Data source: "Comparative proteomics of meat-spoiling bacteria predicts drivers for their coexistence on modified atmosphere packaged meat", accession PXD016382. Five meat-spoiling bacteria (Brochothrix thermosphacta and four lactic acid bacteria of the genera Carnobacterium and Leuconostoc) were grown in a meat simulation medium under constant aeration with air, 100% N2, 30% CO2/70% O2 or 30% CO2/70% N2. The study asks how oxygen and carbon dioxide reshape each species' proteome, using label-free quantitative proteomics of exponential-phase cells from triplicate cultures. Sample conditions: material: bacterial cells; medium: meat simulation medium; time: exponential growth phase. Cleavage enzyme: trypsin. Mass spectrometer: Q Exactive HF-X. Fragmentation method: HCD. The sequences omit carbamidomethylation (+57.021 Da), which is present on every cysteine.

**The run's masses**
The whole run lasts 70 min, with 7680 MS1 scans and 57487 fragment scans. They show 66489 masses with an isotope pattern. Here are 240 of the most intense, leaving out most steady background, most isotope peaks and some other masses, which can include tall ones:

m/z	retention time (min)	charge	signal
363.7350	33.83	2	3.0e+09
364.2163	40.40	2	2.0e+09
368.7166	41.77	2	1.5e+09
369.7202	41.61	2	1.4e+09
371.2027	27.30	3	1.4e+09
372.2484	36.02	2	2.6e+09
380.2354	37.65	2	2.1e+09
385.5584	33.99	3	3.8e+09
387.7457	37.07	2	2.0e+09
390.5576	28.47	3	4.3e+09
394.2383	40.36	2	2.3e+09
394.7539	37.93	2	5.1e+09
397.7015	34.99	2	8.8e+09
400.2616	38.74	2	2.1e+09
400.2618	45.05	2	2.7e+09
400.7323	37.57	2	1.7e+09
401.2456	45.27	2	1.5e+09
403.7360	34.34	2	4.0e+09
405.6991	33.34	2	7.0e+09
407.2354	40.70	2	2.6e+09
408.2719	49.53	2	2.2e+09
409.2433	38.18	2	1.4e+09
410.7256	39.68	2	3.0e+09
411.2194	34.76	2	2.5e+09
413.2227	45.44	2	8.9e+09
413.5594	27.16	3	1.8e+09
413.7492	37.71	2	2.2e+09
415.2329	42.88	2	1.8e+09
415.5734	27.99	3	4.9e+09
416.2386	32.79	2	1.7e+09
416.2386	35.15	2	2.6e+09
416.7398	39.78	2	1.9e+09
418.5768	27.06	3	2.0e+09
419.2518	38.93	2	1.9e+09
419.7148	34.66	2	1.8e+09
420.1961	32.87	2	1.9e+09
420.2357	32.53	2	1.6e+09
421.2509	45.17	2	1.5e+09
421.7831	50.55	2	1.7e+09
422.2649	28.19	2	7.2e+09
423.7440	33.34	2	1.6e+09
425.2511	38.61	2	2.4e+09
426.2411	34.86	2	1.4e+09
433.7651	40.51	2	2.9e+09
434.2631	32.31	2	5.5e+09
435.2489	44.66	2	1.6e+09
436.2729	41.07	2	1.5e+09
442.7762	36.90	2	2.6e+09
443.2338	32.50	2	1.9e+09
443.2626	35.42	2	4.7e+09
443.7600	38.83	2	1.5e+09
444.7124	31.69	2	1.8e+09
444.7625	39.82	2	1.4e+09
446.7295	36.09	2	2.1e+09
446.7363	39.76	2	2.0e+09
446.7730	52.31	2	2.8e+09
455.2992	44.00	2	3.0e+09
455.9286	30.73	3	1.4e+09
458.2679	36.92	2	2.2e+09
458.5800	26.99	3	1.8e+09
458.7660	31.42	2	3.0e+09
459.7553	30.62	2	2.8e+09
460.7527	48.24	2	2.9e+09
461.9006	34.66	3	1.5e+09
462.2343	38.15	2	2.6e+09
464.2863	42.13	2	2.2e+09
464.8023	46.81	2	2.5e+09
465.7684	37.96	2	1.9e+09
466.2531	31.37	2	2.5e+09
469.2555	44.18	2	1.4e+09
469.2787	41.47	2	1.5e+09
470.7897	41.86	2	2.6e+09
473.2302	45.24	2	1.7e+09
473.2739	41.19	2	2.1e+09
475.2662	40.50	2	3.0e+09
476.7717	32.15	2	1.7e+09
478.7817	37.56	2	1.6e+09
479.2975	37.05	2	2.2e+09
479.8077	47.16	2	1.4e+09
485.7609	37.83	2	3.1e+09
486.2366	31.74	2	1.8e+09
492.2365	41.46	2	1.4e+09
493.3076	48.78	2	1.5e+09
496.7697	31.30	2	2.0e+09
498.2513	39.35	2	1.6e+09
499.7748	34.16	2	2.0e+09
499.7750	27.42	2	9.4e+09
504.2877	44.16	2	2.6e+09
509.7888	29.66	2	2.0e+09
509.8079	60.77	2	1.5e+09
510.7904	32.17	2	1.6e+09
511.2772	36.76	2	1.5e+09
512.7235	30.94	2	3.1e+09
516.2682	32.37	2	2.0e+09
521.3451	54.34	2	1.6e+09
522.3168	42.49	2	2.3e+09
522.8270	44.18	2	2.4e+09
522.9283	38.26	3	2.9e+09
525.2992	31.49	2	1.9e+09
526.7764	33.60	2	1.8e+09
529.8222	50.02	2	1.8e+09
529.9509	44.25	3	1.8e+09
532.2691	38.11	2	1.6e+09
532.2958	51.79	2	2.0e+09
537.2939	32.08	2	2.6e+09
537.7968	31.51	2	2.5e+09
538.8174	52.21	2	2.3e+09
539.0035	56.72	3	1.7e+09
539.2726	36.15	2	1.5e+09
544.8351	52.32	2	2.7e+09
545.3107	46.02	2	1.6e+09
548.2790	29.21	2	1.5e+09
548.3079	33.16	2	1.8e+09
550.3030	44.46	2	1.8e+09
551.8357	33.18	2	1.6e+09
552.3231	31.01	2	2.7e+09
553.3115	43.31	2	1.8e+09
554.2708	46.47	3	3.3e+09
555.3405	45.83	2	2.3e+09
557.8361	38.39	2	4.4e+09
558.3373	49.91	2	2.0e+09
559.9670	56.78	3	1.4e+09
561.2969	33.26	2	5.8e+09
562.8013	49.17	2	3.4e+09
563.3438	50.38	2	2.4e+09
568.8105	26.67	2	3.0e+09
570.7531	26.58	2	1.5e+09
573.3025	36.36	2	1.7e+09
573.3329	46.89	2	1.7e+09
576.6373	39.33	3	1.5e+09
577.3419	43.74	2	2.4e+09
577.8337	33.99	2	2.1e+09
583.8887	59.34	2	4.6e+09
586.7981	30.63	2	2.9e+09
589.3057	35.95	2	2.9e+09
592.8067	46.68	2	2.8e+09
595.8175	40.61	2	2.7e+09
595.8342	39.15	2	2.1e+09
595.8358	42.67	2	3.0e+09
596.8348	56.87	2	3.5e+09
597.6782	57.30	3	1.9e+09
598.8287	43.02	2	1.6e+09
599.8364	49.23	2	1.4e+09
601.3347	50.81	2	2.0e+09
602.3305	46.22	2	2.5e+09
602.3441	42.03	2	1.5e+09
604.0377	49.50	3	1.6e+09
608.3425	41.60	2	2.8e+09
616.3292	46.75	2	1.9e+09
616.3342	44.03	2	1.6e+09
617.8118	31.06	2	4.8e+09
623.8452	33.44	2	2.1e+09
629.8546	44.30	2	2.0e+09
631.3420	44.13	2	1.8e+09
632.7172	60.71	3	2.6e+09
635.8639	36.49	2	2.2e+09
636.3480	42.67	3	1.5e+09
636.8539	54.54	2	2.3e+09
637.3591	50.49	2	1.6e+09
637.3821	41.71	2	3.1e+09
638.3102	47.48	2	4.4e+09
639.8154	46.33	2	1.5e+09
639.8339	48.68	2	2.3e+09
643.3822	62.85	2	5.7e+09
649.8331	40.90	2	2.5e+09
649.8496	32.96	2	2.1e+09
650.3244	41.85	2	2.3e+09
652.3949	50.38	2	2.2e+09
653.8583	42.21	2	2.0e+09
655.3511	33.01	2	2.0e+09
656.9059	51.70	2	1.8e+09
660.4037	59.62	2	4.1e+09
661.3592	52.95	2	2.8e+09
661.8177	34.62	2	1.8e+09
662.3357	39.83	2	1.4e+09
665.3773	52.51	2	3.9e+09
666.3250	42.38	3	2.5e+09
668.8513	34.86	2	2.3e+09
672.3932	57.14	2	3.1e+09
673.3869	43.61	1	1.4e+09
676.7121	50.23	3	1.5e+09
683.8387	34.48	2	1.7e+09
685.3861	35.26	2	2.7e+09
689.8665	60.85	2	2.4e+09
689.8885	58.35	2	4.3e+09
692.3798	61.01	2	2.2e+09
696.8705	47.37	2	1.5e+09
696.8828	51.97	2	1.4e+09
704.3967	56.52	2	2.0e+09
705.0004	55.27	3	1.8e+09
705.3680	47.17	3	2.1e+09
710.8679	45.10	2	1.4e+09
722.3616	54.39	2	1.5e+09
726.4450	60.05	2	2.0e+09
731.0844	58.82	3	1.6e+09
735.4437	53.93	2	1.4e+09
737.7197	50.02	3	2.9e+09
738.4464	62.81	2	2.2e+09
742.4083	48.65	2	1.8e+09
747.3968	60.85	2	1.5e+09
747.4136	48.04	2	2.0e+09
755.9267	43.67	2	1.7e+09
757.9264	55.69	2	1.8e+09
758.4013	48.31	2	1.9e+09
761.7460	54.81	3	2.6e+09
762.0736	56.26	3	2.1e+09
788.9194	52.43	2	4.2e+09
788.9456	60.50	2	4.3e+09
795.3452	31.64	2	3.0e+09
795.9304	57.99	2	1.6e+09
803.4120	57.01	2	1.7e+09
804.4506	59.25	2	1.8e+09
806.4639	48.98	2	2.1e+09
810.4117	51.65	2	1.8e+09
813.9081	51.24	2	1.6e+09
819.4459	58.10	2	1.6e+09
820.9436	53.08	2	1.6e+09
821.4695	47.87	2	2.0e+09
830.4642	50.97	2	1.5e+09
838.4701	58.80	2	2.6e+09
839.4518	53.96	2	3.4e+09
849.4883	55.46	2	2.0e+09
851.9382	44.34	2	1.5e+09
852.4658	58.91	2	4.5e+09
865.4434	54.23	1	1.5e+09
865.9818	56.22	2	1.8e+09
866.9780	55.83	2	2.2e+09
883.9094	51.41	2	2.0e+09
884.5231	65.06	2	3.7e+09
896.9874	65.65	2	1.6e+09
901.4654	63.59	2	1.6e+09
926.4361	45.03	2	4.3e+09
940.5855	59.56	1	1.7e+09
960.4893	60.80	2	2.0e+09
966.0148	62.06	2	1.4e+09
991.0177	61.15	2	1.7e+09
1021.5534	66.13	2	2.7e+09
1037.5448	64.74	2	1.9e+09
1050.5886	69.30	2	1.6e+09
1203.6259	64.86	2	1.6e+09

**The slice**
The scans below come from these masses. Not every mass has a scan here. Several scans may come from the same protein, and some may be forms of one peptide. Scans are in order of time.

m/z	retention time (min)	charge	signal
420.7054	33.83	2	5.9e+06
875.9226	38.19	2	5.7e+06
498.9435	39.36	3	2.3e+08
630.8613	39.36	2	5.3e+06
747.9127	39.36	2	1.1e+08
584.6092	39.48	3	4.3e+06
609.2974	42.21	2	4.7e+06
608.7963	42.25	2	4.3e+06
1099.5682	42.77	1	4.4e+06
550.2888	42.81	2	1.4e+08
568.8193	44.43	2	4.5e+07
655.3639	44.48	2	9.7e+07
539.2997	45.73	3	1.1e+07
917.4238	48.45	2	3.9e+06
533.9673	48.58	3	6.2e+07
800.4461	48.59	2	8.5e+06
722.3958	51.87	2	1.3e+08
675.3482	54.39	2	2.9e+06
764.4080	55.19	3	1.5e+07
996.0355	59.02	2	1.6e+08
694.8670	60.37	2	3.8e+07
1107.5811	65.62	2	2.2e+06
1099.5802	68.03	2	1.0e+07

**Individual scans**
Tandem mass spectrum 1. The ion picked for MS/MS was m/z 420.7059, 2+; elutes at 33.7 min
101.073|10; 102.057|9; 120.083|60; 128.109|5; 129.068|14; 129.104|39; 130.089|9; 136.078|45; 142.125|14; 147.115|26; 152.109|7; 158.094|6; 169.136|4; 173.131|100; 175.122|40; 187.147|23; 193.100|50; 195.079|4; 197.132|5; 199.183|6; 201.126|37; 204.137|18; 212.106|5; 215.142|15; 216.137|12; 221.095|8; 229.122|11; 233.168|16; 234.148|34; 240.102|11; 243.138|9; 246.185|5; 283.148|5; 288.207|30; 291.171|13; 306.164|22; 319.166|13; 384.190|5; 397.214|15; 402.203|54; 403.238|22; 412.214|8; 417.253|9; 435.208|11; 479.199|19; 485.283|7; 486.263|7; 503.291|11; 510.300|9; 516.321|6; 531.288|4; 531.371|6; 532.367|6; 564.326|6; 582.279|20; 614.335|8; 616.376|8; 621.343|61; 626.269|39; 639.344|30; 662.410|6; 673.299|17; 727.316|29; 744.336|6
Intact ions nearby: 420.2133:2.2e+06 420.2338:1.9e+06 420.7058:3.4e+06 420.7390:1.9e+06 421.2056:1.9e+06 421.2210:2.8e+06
Assignments: y1 +K at 147.115, y2 +G at 204.137, y3 +D at 319.166, y4 +C at 479.199, y4(2+) at 240.102, y5 +F at 626.269, y6 +T at 727.316, b2 +LT at 215.142, y1-H2O at 129.104, y1-NH3 at 130.089, b2-H2O at 197.132, a2 at 187.147, imm. F at 120.083
Hits:
1. LTFCDGK	almost certain, 99%
Looks chimeric with: NRTEGDALDLR [z=3] - y1 at 175.122, y2 at 288.207, y3 at 403.238, y4 at 516.321, b6 at 673.299, b7 at 744.336

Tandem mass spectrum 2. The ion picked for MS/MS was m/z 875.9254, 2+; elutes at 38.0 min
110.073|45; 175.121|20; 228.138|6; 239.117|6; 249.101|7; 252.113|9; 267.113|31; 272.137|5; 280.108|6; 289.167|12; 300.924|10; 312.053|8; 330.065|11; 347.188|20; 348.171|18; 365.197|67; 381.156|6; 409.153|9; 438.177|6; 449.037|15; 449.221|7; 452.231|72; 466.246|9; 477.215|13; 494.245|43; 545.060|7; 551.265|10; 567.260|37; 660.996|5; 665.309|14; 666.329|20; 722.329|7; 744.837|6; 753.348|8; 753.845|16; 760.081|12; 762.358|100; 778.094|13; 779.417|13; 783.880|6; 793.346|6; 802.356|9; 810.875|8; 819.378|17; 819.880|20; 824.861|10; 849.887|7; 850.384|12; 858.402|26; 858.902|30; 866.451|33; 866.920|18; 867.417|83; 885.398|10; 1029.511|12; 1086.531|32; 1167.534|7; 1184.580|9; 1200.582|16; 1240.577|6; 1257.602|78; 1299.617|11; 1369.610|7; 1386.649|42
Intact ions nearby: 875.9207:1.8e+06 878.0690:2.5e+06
Assignments: y1 +R at 175.121, y2 +N at 289.167, y3 +Y at 452.231, y4 +D at 567.260, y5 +V at 666.329, y6 +L at 779.417, y7 +S at 866.451, y8 +Y at 1029.511, y9 +G at 1086.531, y10 +N at 1200.582, y11 +G at 1257.602, y12 +E at 1386.649, y13(2+) +H at 762.358, y14(2+) +N at 819.378, b2 +LN at 228.138, b3 +H at 365.197, b4 +E at 494.245, b5 +G at 551.265, b6 +N at 665.309, b7 +G at 722.329, b8 +Y at 885.398, b11 +SLV at 1184.580, b12 +D at 1299.617, y2-NH3 at 272.137, y11-NH3 at 1240.577, y12-NH3 at 1369.610, y13-H2O(2+) at 753.348, y13-NH3(2+) at 753.845, y14-NH3(2+) at 810.875, b3-H2O at 347.188, b3-NH3 at 348.171, b4-NH3 at 477.215, a4 at 466.246, precursor-H2O(2+) at 866.920, precursor-NH3(2+) at 867.417, internal HE-CO at 239.117, internal HE-H2O at 249.101, internal NH at 252.113, internal HE at 267.113, internal NHE at 381.156, internal NHEG at 438.177, imm. H at 110.073, y14(2+)+i at 819.880
Hits:
1. LNHEGNGYSLVDYNR	almost certain, 99%

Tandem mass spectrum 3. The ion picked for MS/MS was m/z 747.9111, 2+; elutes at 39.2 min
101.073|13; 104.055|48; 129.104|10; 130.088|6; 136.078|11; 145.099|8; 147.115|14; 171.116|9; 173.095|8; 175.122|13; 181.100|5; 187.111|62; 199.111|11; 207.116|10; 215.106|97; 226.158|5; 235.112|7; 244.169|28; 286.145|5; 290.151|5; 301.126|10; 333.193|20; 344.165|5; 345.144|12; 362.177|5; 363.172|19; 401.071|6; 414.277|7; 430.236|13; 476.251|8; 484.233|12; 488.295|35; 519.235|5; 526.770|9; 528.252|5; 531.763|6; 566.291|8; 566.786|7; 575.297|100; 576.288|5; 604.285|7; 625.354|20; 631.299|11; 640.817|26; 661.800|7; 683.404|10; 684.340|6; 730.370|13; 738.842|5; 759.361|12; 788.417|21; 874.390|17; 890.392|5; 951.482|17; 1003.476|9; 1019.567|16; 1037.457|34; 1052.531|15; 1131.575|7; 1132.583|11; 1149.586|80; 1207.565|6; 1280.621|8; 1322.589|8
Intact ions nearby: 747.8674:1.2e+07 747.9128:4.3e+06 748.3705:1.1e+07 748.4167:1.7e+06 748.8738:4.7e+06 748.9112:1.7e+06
Assignments: y1 +K at 147.115, y4 +PVA at 414.277, y9 at 1019.567, b2 +AY at 235.112, b3 +Q at 363.172, y1-H2O at 129.104, y1-NH3 at 130.088, a2 at 207.116, imm. Q at 101.073, imm. Y at 136.078
Hits:
1. AYQISQFDKPVAK	highly likely, 90%

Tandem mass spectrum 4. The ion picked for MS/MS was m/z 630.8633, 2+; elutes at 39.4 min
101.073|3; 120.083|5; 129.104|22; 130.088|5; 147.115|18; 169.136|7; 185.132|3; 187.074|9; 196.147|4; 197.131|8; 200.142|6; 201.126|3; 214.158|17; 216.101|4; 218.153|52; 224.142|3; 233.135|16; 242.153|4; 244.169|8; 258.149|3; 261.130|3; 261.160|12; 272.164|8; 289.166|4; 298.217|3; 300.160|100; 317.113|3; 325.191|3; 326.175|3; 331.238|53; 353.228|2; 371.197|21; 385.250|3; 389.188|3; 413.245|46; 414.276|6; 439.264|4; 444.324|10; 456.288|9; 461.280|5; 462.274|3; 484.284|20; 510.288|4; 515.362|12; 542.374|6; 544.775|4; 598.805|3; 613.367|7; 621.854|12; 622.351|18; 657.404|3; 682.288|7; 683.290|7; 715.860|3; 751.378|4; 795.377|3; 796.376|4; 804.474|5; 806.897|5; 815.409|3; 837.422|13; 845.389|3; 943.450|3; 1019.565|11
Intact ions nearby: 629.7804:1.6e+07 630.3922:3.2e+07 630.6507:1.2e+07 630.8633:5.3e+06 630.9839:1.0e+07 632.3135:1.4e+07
Relative to scan 3, this peptide measures about 234.10 Da lighter. The two peak together, so the shorter may have broken off the longer in the ion source. Shared peaks include scan 3's y1, y4 and y9.
Assignments: y1 +K at 147.115, y2 +A at 218.153, y4 +PV at 414.276, y5 +K at 542.374, y6 +D at 657.404, y7 +F at 804.474, y9 +SQ at 1019.565, y9(2+) at 510.288, b2 +QI at 242.153, y1-H2O at 129.104, y1-NH3 at 130.088, y2-H2O at 200.142, y2-NH3 at 201.126, b2-H2O at 224.142, a1 at 101.073, a2 at 214.158, precursor-H2O(2+) at 621.854, precursor-NH3(2+) at 622.351, imm. F at 120.083
Hits:
1. QISQFDKPVAK	almost certain, 99%

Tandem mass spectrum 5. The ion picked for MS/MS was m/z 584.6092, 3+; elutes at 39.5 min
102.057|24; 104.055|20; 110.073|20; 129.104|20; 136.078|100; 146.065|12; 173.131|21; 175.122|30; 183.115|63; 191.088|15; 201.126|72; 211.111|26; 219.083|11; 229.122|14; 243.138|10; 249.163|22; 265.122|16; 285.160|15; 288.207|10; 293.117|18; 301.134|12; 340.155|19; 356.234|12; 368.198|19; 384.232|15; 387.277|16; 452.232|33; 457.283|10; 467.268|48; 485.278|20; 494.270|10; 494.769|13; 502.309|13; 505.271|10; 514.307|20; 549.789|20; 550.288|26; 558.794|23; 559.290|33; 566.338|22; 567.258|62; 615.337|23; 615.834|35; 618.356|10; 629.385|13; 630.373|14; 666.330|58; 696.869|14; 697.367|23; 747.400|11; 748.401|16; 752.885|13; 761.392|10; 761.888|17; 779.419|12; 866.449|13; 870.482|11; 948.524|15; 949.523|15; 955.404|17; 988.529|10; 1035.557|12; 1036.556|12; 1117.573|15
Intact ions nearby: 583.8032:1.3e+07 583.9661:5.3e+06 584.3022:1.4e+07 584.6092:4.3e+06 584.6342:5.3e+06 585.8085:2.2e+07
Against scan 2, the neutral mass is about 0.97 Da heavier. Recurring here: that scan's y1, y3, y4, y5, y6 and y7.
Assignments: y1 +R at 175.122, y3 +YN at 452.232, y4 +D at 567.258, y5 +V at 666.330, y6 +L at 779.419, y7 +S at 866.449, b2-NH3 at 211.111, b9-H2O at 955.404, imm. E at 102.057, imm. H at 110.073, imm. Y at 136.078
Hits:
1. LNHEGN(+0.98)GYSLVDYNR	about even, 60%
2. LN(+0.98)HEGNGYSLVDYNR	less likely, 25%
The site of the modification is ambiguous.

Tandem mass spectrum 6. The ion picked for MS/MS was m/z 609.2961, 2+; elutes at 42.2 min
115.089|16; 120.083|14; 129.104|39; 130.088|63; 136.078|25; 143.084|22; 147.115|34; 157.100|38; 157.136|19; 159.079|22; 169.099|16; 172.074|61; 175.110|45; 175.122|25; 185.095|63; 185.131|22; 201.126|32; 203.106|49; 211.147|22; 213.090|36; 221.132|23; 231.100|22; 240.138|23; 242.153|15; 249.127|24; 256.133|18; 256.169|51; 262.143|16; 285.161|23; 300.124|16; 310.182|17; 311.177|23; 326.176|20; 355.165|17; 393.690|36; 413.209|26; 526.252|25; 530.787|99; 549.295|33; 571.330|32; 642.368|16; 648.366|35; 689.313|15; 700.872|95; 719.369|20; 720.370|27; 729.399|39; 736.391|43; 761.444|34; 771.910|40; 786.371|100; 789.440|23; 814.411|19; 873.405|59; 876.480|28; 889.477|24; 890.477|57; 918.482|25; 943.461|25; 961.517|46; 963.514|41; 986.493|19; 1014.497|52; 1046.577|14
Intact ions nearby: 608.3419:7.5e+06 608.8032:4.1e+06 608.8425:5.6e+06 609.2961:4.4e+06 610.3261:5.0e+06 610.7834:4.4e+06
Assignments: y1 +R at 175.122, y4 +YMG at 526.252, y5 +Y at 689.313, y6 +P at 786.371, y6(2+) at 393.690, y7 +S at 873.405, y8 +I at 986.493, b2 +ET at 231.100, b2-H2O at 213.090, b3-H2O at 326.176, b4-H2O at 413.209, a2 at 203.106, imm. Y at 136.078
Hits:
1. ETISPYYMGR via the M+1 peak	almost certain, 99%

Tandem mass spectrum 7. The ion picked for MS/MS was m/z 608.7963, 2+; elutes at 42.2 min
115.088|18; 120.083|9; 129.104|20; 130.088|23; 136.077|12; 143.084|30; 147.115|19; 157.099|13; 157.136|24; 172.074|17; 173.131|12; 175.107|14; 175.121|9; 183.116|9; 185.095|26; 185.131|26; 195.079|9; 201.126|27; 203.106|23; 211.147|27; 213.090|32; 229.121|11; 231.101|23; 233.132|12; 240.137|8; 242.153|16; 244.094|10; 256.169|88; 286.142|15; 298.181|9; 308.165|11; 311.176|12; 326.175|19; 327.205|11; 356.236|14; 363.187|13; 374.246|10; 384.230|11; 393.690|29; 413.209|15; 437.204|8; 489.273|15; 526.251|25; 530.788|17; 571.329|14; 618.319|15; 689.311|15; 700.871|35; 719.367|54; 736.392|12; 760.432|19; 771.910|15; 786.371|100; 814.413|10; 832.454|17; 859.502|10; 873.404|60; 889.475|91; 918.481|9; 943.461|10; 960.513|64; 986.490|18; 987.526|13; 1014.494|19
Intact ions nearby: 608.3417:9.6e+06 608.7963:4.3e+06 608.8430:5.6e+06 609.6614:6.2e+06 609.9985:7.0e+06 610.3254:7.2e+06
Assignments: y1 +R at 175.121, y3 +MG at 363.187, y4 +Y at 526.251, y5 +Y at 689.311, y6 +P at 786.371, y6(2+) at 393.690, y7 +S at 873.404, y7(2+) at 437.204, y8 +I at 986.490, b2 +ET at 231.101, b2-H2O at 213.090, b3-H2O at 326.175, b4-H2O at 413.209, a2 at 203.106, internal ISP at 298.181, imm. Y at 136.077
Hits:
1. ETISPYYMGR	almost certain, 99%
Looks chimeric with: AALAGLTEDQVK [z=2] - b2 at 143.084, y1 at 147.115, b3 at 256.169, b4 at 327.205, y3 at 374.246, b5 at 384.230, y4 at 489.273, y5 at 618.319, y6 at 719.367, y7 at 832.454, y8 at 889.475, y9 at 960.513

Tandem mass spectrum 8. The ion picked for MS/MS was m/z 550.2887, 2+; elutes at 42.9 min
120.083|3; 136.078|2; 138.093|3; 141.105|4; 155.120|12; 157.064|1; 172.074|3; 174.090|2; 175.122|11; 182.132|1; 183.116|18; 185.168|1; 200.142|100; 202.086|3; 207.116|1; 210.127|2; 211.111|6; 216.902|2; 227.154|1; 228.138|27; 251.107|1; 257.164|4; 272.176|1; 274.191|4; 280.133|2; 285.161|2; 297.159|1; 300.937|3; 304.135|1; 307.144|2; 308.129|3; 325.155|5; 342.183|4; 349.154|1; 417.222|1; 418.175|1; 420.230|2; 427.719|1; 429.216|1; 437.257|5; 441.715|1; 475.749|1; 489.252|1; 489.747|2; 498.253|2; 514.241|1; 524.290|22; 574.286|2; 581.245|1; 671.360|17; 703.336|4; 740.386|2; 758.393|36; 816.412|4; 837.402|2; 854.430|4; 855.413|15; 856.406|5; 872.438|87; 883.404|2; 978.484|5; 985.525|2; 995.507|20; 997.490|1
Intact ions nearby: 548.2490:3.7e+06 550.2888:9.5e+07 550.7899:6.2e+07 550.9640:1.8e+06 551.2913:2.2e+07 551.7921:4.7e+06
Assignments: y1 +R at 175.122, y2 +V at 274.191, y3 +Y at 437.257, y4 +S at 524.290, y5 +F at 671.360, y6 +S at 758.393, y7 +N at 872.438, y8 +L at 985.525, b2 +NL at 228.138, b3 +N at 342.183, b4 +S at 429.216, y2-NH3 at 257.164, y3-NH3 at 420.230, y6-H2O at 740.386, y7-H2O at 854.430, y7-NH3 at 855.413, y7-H2O(2+) at 427.719, b2-H2O at 210.127, b2-NH3 at 211.111, b3-NH3 at 325.155, a2 at 200.142, internal NS-CO at 174.090, internal NS at 202.086, internal SY at 251.107, internal NSF at 349.154, imm. F at 120.083, imm. Y at 136.078
Hits:
1. NLNSFSYVR	almost certain, 99%

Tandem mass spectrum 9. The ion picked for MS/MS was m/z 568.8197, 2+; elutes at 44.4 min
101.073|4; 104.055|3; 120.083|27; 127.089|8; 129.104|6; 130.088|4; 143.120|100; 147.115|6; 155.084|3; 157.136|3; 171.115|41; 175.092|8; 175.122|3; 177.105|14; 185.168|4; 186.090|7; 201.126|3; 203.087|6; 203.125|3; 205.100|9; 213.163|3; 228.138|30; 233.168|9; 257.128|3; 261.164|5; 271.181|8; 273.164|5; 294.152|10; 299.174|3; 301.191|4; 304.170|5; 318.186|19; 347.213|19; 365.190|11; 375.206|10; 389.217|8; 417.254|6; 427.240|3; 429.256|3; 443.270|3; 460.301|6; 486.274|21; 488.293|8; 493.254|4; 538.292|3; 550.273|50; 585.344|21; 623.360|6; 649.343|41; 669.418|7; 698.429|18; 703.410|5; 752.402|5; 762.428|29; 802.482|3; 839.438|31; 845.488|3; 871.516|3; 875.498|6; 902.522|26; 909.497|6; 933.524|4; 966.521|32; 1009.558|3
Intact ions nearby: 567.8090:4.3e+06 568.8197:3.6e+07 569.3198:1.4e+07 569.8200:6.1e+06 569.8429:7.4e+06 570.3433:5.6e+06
Assignments: y1 +K at 147.115, y2 +M(+15.99) at 294.152, y3 +A at 365.190, y4 +Q at 493.254, y5 +G at 550.273, y6 +V at 649.343, y7 +L at 762.428, y8 +F at 909.497, y9 +G at 966.521, b2 +AV at 171.115, b3 +G at 228.138, b4 +F at 375.206, b5 +L at 488.293, y1-H2O at 129.104, y1-NH3 at 130.088, y3-CH4SO at 301.191, y5-CH4SO at 486.274, y6-CH4SO at 585.344, y7-CH4SO at 698.429, y9-CH4SO at 902.522, a2 at 143.120, a4 at 347.213, a5 at 460.301, internal GF-CO at 177.105, internal LV-CO at 185.168, internal GF at 205.100, internal LV at 213.163, internal FL-CO at 233.168, internal GQA at 257.128, internal FL at 261.164, internal VGF at 304.170, internal GFL at 318.186, internal VGFL at 417.254, imm. Q at 101.073, imm. M at 104.055, imm. F at 120.083
Hits:
1. AVGFLVGQAM(+15.99)K	almost certain, 99%
Looks chimeric with: GAGISETFTVR [z=2] - y1 at 175.122, b3 at 186.090, b4 at 299.174, y5 at 623.360, y6 at 752.402, y7 at 839.438

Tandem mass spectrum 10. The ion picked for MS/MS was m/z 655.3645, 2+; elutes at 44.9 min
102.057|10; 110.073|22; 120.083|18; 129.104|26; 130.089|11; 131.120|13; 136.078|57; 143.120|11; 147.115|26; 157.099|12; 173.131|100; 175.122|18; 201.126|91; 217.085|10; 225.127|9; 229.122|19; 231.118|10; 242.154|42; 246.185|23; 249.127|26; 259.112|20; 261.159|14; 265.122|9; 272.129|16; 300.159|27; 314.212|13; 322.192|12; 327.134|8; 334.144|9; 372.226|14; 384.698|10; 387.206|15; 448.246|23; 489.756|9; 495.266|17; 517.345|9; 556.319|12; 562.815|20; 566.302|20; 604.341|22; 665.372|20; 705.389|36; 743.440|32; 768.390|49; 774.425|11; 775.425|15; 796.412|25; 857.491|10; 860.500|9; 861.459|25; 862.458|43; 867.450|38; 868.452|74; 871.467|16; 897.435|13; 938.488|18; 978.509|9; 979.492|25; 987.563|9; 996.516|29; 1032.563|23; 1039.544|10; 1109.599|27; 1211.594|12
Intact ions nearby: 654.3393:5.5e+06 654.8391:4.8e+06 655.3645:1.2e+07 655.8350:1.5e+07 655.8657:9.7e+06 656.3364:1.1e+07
Assignments: y1 +K at 147.115, y2 +V at 246.185, y4 +SD at 448.246, y6 +GV at 604.341, y7 +T at 705.389, y8 +Y at 868.452, y9 +Q at 996.516, y10 +I at 1109.599, b2 +SI at 201.126, b3 +I at 314.212, y1-H2O at 129.104, y1-NH3 at 130.089, y9-H2O at 978.509, y9-NH3 at 979.492, y9-H2O(2+) at 489.756, a2 at 173.131, internal IQ at 242.154, internal YT at 265.122, imm. Y at 136.078
Hits:
1. SIIQYTGVSDVK	almost certain, 99%
Looks chimeric with: VGDTAAMVASFNK [z=2] - b2 at 157.099, y2 at 261.159, b3 at 272.129, y4 at 495.266, y5 at 566.302, y6 at 665.372, y7 at 796.412, y8 at 867.450, y9 at 938.488, y10 at 1039.544, y12 at 1211.594

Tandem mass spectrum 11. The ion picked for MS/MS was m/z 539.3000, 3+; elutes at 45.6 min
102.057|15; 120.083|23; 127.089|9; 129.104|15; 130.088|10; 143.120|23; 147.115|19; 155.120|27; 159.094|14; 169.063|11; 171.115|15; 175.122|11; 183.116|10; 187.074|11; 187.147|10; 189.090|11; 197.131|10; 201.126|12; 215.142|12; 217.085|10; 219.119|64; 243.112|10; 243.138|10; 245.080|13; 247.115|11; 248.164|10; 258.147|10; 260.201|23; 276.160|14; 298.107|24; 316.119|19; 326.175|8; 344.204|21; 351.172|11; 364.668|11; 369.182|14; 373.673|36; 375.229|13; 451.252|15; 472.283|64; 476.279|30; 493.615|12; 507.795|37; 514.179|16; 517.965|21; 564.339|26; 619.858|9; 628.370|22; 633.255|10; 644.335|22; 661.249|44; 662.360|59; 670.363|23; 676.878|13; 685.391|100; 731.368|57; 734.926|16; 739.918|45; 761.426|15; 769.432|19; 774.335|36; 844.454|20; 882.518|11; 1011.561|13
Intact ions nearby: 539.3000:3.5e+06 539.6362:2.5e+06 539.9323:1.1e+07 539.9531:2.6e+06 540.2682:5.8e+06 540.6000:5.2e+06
Assignments: y1 +R at 175.122, y5(2+) at 344.204, y7(2+) +VD at 451.252, y8(2+) +I at 507.795, y9(2+) +I at 564.339, y10(2+) +Q at 628.370, y11(2+) +N at 685.391, y12(2+) +V at 734.926, b2 +M(+15.99)V at 247.115, y10-NH3(2+) at 619.858, y11-NH3(2+) at 676.878, b2-CH4SO at 183.116, a2 at 219.119, precursor-CH4SO(3+) at 517.965, imm. E at 102.057
Hits:
1. M(+15.99)VNQIIVDELNRR	almost certain, 99%

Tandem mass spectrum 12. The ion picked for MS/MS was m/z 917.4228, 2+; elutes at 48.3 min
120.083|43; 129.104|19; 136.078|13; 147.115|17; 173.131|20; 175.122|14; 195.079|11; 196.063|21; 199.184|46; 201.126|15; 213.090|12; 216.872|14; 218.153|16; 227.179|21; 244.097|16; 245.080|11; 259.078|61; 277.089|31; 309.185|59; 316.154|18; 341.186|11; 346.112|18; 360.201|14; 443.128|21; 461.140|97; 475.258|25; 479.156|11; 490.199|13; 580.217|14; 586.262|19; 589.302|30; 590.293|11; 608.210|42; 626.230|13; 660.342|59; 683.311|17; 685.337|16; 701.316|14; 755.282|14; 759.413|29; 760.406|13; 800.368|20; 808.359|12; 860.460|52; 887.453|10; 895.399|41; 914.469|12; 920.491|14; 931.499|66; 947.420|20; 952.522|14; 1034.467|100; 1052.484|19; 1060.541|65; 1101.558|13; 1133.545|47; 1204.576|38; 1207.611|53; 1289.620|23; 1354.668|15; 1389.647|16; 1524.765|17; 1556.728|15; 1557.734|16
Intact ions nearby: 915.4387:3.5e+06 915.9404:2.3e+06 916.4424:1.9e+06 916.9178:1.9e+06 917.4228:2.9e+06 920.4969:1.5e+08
Assignments: y1 +K at 147.115, y2 +A at 218.153, y5 +GAE at 475.258, y6 +N at 589.302, y7 +A at 660.342, y8 +V at 759.413, y9 +T at 860.460, y10 +A at 931.499, y11 +E at 1060.541, y12 +F at 1207.611, b2 +EM(+15.99) at 277.089, b4 +SD at 479.156, y1-H2O at 129.104, y2-NH3 at 201.126, y10-NH3 at 914.469, b2-CH4SO at 213.090, b2-H2O at 259.078, b3-H2O at 346.112, b4-H2O at 461.140, b5-H2O at 608.210, b6-H2O at 755.282, imm. F at 120.083
Hits:
1. EM(+15.99)SDFFEATVANGAEAK via the M+1 peak	almost certain, 99%

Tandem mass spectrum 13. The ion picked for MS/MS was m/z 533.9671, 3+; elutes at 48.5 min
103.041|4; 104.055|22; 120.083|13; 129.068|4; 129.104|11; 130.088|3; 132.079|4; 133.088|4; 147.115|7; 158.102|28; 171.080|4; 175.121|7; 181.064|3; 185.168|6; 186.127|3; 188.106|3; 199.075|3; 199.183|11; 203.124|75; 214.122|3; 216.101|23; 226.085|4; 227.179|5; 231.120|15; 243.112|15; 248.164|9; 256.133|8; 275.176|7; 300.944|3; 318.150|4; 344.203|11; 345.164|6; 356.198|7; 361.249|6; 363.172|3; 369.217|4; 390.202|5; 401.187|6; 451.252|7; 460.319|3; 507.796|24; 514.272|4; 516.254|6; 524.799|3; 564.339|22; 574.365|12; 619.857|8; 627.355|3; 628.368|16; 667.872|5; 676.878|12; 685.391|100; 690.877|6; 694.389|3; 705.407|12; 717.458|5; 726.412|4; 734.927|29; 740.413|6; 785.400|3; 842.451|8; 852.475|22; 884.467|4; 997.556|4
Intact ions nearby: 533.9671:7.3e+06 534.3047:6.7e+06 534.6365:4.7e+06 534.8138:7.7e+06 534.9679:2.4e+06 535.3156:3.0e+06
Compared with scan 11, this peptide measures about 16.00 Da lighter. Recurring here: that scan's y1, y5(2+), y7(2+), y8(2+), y9(2+), y10(2+), y11(2+) and y12(2+). Moved by the same mass: that scan's b2 to 231.120.
Assignments: y1 +R at 175.121, y5(2+) at 344.203, y7(2+) +VD at 451.252, y8(2+) +I at 507.796, y9(2+) +I at 564.339, y10(2+) +Q at 628.368, y11(2+) +N at 685.391, y12(2+) +V at 734.927, b2 +MV at 231.120, b3 +N at 345.164, y6-NH3 at 785.400, y7-NH3 at 884.467, y8-NH3 at 997.556, y10-NH3(2+) at 619.857, y11-NH3(2+) at 676.878, y12-NH3(2+) at 726.412, a2 at 203.124, internal VN-CO at 186.127, internal II-CO at 199.183, internal VN at 214.122, internal II at 227.179, internal NQ at 243.112, internal NQI at 356.198, imm. M at 104.055
Hits:
1. MVNQIIVDELNRR	almost certain, 99%
Looks chimeric with: TNFMNVITK [z=2] - y1 at 147.115, b2 at 216.101, y2 at 248.164, y3 at 361.249, b3 at 363.172, y4 at 460.319, y5 at 574.365, y6 at 705.407, y7 at 852.475

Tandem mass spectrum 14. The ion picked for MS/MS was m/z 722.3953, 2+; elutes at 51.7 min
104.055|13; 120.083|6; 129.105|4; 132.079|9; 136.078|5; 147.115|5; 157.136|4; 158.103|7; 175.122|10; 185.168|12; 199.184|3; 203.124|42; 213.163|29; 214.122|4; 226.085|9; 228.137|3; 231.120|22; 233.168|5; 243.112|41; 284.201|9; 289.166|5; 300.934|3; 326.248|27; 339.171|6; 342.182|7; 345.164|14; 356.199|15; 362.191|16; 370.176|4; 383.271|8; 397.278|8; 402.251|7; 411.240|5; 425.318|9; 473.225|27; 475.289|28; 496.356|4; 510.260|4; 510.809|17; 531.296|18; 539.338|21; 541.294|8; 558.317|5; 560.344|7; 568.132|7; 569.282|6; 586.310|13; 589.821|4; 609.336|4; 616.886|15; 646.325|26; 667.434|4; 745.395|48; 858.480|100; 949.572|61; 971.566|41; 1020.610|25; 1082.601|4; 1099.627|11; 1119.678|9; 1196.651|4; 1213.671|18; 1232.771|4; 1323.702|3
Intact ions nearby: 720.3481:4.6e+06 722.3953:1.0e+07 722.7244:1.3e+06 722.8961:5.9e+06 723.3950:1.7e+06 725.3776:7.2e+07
Relative to scan 13, this peptide measures about 156.10 Da lighter. Recurring here: scan 13's b2, b3 and y1.
Assignments: y1 +R at 175.122, y2 +N at 289.166, y3 +L at 402.251, y4 +E at 531.296, y5 +D at 646.325, y6 +V at 745.395, y7 +I at 858.480, y8 +I at 971.566, y9 +Q at 1099.627, y10 +N at 1213.671, b2 +MV at 231.120, b3 +N at 345.164, b4 +Q at 473.225, b5 +I at 586.310, y9-NH3 at 1082.601, y10-NH3 at 1196.651, b5-NH3 at 569.282, a2 at 203.124, a5 at 558.317, internal IV-CO at 185.168, internal IV at 213.163, internal VN at 214.122, internal LN at 228.137, internal NQ at 243.112, internal IIV at 326.248, internal VNQ at 342.182, internal NQI at 356.199, imm. M at 104.055
Hits:
1. MVNQIIVDELNR	almost certain, 99%

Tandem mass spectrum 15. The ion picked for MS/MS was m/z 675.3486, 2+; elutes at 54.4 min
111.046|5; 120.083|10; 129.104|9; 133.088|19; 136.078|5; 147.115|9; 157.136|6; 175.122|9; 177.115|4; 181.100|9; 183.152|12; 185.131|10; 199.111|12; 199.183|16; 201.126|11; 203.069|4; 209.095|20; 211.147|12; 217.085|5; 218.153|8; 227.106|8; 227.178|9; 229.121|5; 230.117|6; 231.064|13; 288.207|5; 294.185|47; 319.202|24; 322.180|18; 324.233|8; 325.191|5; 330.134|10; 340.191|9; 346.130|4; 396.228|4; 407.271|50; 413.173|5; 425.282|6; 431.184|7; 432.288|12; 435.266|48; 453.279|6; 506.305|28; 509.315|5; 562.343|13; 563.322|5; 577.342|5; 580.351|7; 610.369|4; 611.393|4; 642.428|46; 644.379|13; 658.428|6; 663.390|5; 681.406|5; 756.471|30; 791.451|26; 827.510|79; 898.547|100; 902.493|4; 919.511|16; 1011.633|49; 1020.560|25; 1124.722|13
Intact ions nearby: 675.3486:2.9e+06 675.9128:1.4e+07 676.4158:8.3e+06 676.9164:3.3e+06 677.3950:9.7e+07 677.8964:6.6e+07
Assignments: y1 +R at 175.122, y2 +L at 288.207, y5 +NEL at 644.379, y6 +F at 791.451, y6(2+) at 396.228, y7 +Q at 919.511, y8 +T at 1020.560, b2 +DD at 231.064, b3 +V at 330.134, b4 +T at 431.184, y7-NH3 at 902.493, b4-H2O at 413.173, a2 at 203.069, imm. F at 120.083
Hits:
1. DDVTQFNELLR	highly likely, 90%
Looks chimeric with: EPILAANPLLTAK [z=2] - y1 at 147.115, y2 at 218.153, b2 at 227.106, y3 at 319.202, b3 at 340.191, y4 at 432.288, b4 at 453.279, y6 at 642.428, y7 at 756.471, y8 at 827.510, y9 at 898.547, y10 at 1011.633, y11 at 1124.722

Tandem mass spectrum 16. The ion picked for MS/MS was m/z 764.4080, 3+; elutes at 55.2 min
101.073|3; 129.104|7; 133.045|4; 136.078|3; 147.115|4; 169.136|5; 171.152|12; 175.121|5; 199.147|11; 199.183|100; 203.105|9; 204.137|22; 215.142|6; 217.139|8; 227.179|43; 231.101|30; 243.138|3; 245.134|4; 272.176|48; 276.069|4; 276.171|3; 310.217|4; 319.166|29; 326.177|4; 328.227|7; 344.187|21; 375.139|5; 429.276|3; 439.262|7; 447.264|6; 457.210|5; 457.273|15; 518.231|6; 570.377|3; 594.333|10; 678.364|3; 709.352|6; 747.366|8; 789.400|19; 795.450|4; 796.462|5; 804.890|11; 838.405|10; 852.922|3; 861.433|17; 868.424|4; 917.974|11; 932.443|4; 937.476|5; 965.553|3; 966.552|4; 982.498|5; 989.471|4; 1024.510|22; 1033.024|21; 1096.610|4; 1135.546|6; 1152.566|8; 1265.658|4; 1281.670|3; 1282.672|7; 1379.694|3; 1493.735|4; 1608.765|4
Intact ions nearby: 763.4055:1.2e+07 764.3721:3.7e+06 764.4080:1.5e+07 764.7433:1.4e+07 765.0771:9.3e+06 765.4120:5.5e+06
Assignments: y1 +K at 147.115, y2 +G at 204.137, y3 +N(+0.98) at 319.166, y4 +K at 447.264, y5 +F at 594.333, y7 +ED at 838.405, y8 +V at 937.476, y9 +S at 1024.510, y10 +Q at 1152.566, y11 +L at 1265.658, y12 +N at 1379.694, y13 +N at 1493.735, y14 +D at 1608.765, y14(2+) at 804.890, y15(2+) +I at 861.433, y16(2+) +I at 917.974, y17(2+) +E at 982.498, y18(2+) +T at 1033.024, b2 +II at 227.179, b3 +T at 328.227, b4 +E at 457.273, y1-H2O at 129.104, y10-NH3 at 1135.546, y15-NH3(2+) at 852.922, b3-H2O at 310.217, b4-H2O at 439.262, a2 at 199.183, a4 at 429.276, internal TE-CO at 203.105, internal IT at 215.142, internal TE at 231.101, internal EI at 243.138, internal ITE-H2O at 326.177, internal ITE at 344.187, internal IDNN at 457.210, imm. Q at 101.073
Hits:
1. IITEIIDNNLQSVEDFKN(+0.98)GK	almost certain, 99%

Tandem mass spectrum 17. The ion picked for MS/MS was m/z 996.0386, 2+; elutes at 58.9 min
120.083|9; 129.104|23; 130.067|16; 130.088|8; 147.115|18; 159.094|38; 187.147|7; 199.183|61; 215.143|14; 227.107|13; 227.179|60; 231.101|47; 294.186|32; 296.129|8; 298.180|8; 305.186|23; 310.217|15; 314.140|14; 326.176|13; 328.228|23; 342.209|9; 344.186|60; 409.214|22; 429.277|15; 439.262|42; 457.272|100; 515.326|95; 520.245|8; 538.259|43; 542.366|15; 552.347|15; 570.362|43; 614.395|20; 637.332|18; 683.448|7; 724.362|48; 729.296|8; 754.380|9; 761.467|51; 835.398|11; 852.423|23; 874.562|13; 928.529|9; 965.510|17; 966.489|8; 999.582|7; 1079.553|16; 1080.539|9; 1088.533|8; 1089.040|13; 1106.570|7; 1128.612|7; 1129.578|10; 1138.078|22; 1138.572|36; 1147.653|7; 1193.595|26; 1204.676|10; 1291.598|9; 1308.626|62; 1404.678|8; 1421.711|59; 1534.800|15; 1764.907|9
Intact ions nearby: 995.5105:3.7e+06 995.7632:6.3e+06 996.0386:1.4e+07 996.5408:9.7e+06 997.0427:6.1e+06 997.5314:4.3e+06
Against scan 16, this peptide measures about 300.14 Da lighter. The peaks in common include that scan's b2, b3, b4 and y1. Shifted by that mass: that scan's y5 to 294.186 (y2 here), y7 to 538.259 (y4 here), y8 to 637.332 (y5 here), y9 to 724.362 (y6 here), y10 to 852.423 (y7 here).
Assignments: y1 +K at 147.115, y2 +F at 294.186, y3 +D at 409.214, y4 +E at 538.259, y5 +V at 637.332, y6 +S at 724.362, y7 +Q at 852.423, y8 +L at 965.510, y9 +N at 1079.553, y10 +N at 1193.595, y11 +D at 1308.626, y12 +I at 1421.711, y13 +I at 1534.800, b2 +II at 227.179, b3 +T at 328.228, b4 +E at 457.272, b5 +I at 570.362, b6 +I at 683.448, y1-H2O at 129.104, y1-NH3 at 130.088, y4-H2O at 520.245, y7-NH3 at 835.398, y11-NH3 at 1291.598, y12-NH3 at 1404.678, b3-H2O at 310.217, b4-H2O at 439.262, b5-H2O at 552.347, a2 at 199.183, a4 at 429.277, a5 at 542.366, internal IT-CO at 187.147, internal IT at 215.143, internal TE at 231.101, internal ITE-H2O at 326.176, internal IID at 342.209, internal ITE at 344.186, imm. F at 120.083
Hits:
1. IITEIIDNNLQSVEDFK	almost certain, 99%

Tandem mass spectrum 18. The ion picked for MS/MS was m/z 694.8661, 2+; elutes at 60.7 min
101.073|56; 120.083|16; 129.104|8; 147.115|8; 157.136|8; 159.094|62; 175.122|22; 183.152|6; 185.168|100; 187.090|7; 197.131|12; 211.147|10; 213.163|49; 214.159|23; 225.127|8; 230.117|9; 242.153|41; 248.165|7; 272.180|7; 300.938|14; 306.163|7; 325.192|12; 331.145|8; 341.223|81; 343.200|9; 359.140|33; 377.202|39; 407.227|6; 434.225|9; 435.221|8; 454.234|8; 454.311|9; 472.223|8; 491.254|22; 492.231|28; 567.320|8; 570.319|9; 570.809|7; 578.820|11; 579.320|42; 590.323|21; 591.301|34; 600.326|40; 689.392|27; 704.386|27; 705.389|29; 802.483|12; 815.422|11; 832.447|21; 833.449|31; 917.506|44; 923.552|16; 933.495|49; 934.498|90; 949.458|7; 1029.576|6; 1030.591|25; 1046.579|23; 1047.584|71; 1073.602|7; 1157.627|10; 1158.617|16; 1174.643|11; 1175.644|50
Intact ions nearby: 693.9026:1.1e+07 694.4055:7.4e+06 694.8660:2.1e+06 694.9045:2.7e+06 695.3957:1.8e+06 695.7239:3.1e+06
Assignments: y1 +K at 147.115, y2 +T at 248.165, y3 +E at 377.202, y4 +G at 434.225, y5 +G at 491.254, y6 +V at 590.323, y7 +V at 689.392, y8 +I at 802.483, y9 +D at 917.506, y10 +I at 1030.591, b3 +N(+0.98)GW at 359.140, b4 +I at 472.223, y1-H2O at 129.104, y11-NH3(2+) at 600.326, a3 at 331.145, imm. W at 159.094
Hits:
1. N(+0.98)GWIDIVVGGETK	highly likely, 95%

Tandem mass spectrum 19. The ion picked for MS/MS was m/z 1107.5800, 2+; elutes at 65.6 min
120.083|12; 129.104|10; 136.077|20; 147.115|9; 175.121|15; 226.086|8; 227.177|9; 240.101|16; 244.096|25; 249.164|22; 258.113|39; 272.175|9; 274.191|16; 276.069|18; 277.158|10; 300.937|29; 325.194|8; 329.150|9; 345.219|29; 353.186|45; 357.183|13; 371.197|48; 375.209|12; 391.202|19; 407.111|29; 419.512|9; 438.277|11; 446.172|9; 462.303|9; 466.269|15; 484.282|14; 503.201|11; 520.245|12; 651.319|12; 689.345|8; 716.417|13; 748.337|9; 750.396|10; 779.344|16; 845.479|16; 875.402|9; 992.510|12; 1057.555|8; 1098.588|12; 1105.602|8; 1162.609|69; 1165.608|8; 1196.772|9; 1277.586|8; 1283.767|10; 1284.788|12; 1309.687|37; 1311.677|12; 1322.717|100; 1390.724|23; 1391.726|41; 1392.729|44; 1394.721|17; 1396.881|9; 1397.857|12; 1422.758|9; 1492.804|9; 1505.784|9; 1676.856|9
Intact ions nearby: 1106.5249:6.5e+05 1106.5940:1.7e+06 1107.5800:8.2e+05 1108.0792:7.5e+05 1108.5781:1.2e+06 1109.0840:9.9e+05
Assignments: y1 +K at 147.115, y12 at 1322.717, b2 +YI at 277.158, b3 +N at 391.202, b4 +E at 520.245, b6 +W(+15.99)G at 779.344, y1-H2O at 129.104, b7-NH3 at 875.402, a2 at 249.164, internal INE at 357.183, internal NEW(+15.99) at 446.172, imm. Y at 136.077
Hits:
1. YINEW(+15.99)GIPAYDAMVLTLTK	about even, 40%

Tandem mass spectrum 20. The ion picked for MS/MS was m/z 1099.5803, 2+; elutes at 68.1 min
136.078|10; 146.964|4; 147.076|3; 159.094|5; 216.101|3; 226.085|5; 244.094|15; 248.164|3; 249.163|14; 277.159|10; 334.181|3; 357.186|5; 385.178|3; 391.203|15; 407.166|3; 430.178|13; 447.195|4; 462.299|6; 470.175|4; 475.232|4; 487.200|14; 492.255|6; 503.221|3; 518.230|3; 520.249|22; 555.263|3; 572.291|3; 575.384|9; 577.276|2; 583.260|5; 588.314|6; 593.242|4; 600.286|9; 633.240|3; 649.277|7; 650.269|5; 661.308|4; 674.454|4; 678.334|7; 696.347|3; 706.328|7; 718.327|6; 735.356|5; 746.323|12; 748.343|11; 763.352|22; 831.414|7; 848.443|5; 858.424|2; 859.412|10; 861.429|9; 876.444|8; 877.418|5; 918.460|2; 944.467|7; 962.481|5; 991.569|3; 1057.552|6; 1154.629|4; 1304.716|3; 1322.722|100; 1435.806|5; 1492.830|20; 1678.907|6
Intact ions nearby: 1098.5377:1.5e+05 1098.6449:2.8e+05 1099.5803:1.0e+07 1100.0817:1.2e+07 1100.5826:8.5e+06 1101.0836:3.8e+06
Assignments: y2 +TK at 248.164, y4 +TL at 462.299, y5 +L at 575.384, y6 +V at 674.454, y9 +DAM at 991.569, y10 +Y at 1154.629, y12 +PA at 1322.722, y13 +I at 1435.806, y14 +G at 1492.830, y15 +W at 1678.907, b2 +YI at 277.159, b3 +N at 391.203, b4 +E at 520.249, b5 +W at 706.328, b6 +G at 763.352, b7 +I at 876.444, y12-H2O at 1304.716, b4-NH3 at 503.221, b6-NH3 at 746.323, b7-H2O at 858.424, b7-NH3 at 859.412, a2 at 249.163, a4 at 492.255, a5 at 678.334, a6 at 735.356, a7 at 848.443, internal NE-CO at 216.101, internal NE-H2O at 226.085, internal NE at 244.094, internal NEW at 430.178, internal PAYD at 447.195, internal NEWG at 487.200, internal PAYDA at 518.230, internal PAYDAM at 649.277, imm. Y at 136.078, imm. W at 159.094
Hits:
1. YINEWGIPAYDAMVLTLTK	almost certain, 99%

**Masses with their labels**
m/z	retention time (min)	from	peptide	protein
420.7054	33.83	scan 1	LTFCDGK	GNAT family N-acetyltransferase (A0A1D2L1U7)
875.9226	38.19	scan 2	LNHEGNGYSLVDYNR	gatB
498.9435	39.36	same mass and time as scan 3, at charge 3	AYQISQFDKPVAK	gatB
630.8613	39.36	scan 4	QISQFDKPVAK	gatB
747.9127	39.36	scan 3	AYQISQFDKPVAK	gatB
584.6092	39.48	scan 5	LNHEGN(+0.98)GYSLVDYNR (uncertain)	gatB, if the peptide is right
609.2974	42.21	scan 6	ETISPYYMGR via the M+1 peak	GNAT family N-acetyltransferase (A0A1D2L1U7)
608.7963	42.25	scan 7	ETISPYYMGR	GNAT family N-acetyltransferase (A0A1D2L1U7)
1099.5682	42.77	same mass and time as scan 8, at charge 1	NLNSFSYVR	gatB
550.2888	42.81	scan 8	NLNSFSYVR	gatB
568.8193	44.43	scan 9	AVGFLVGQAM(+15.99)K	gatB
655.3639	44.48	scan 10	SIIQYTGVSDVK	gatB
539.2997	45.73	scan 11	M(+15.99)VNQIIVDELNRR	gatB
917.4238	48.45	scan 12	EM(+15.99)SDFFEATVANGAEAK via the M+1 peak	gatB
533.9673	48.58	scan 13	MVNQIIVDELNRR	gatB
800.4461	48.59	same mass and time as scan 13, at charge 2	MVNQIIVDELNRR	gatB
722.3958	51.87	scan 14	MVNQIIVDELNR	gatB
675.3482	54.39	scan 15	DDVTQFNELLR	GNAT family N-acetyltransferase (A0A1D2L1U7)
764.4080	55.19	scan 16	IITEIIDNNLQSVEDFKN(+0.98)GK	gatB
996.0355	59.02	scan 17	IITEIIDNNLQSVEDFK	gatB
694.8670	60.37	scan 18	N(+0.98)GWIDIVVGGETK	gatB
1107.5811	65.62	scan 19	YINEW(+15.99)GIPAYDAMVLTLTK (only a guess)	gatB, if the peptide is right
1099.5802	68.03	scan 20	YINEWGIPAYDAMVLTLTK	gatB

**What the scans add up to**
- Scans 1, 6, 7 and 15: 3 peptides of GNAT family N-acetyltransferase (CNY62_07445, A0A1D2L1U7). These scans cover residues 18-28, 287-296 and 337-343 of its 406 residues.
- Scans 2, 3, 4, 8, 9, 10, 11, 12, 13, 14, 16, 17, 18 and 20: 13 peptides of Aspartyl/glutamyl-tRNA(Asn/Gln) amidotransferase subunit B (gatB, A0A1D2LXJ6). These scans cover residues 89-114, 130-144, 173-184, 214-222, 304-339, 422-441, 444-454 and 464-476 of its 476 residues. Scans 5 and 19 may belong here too.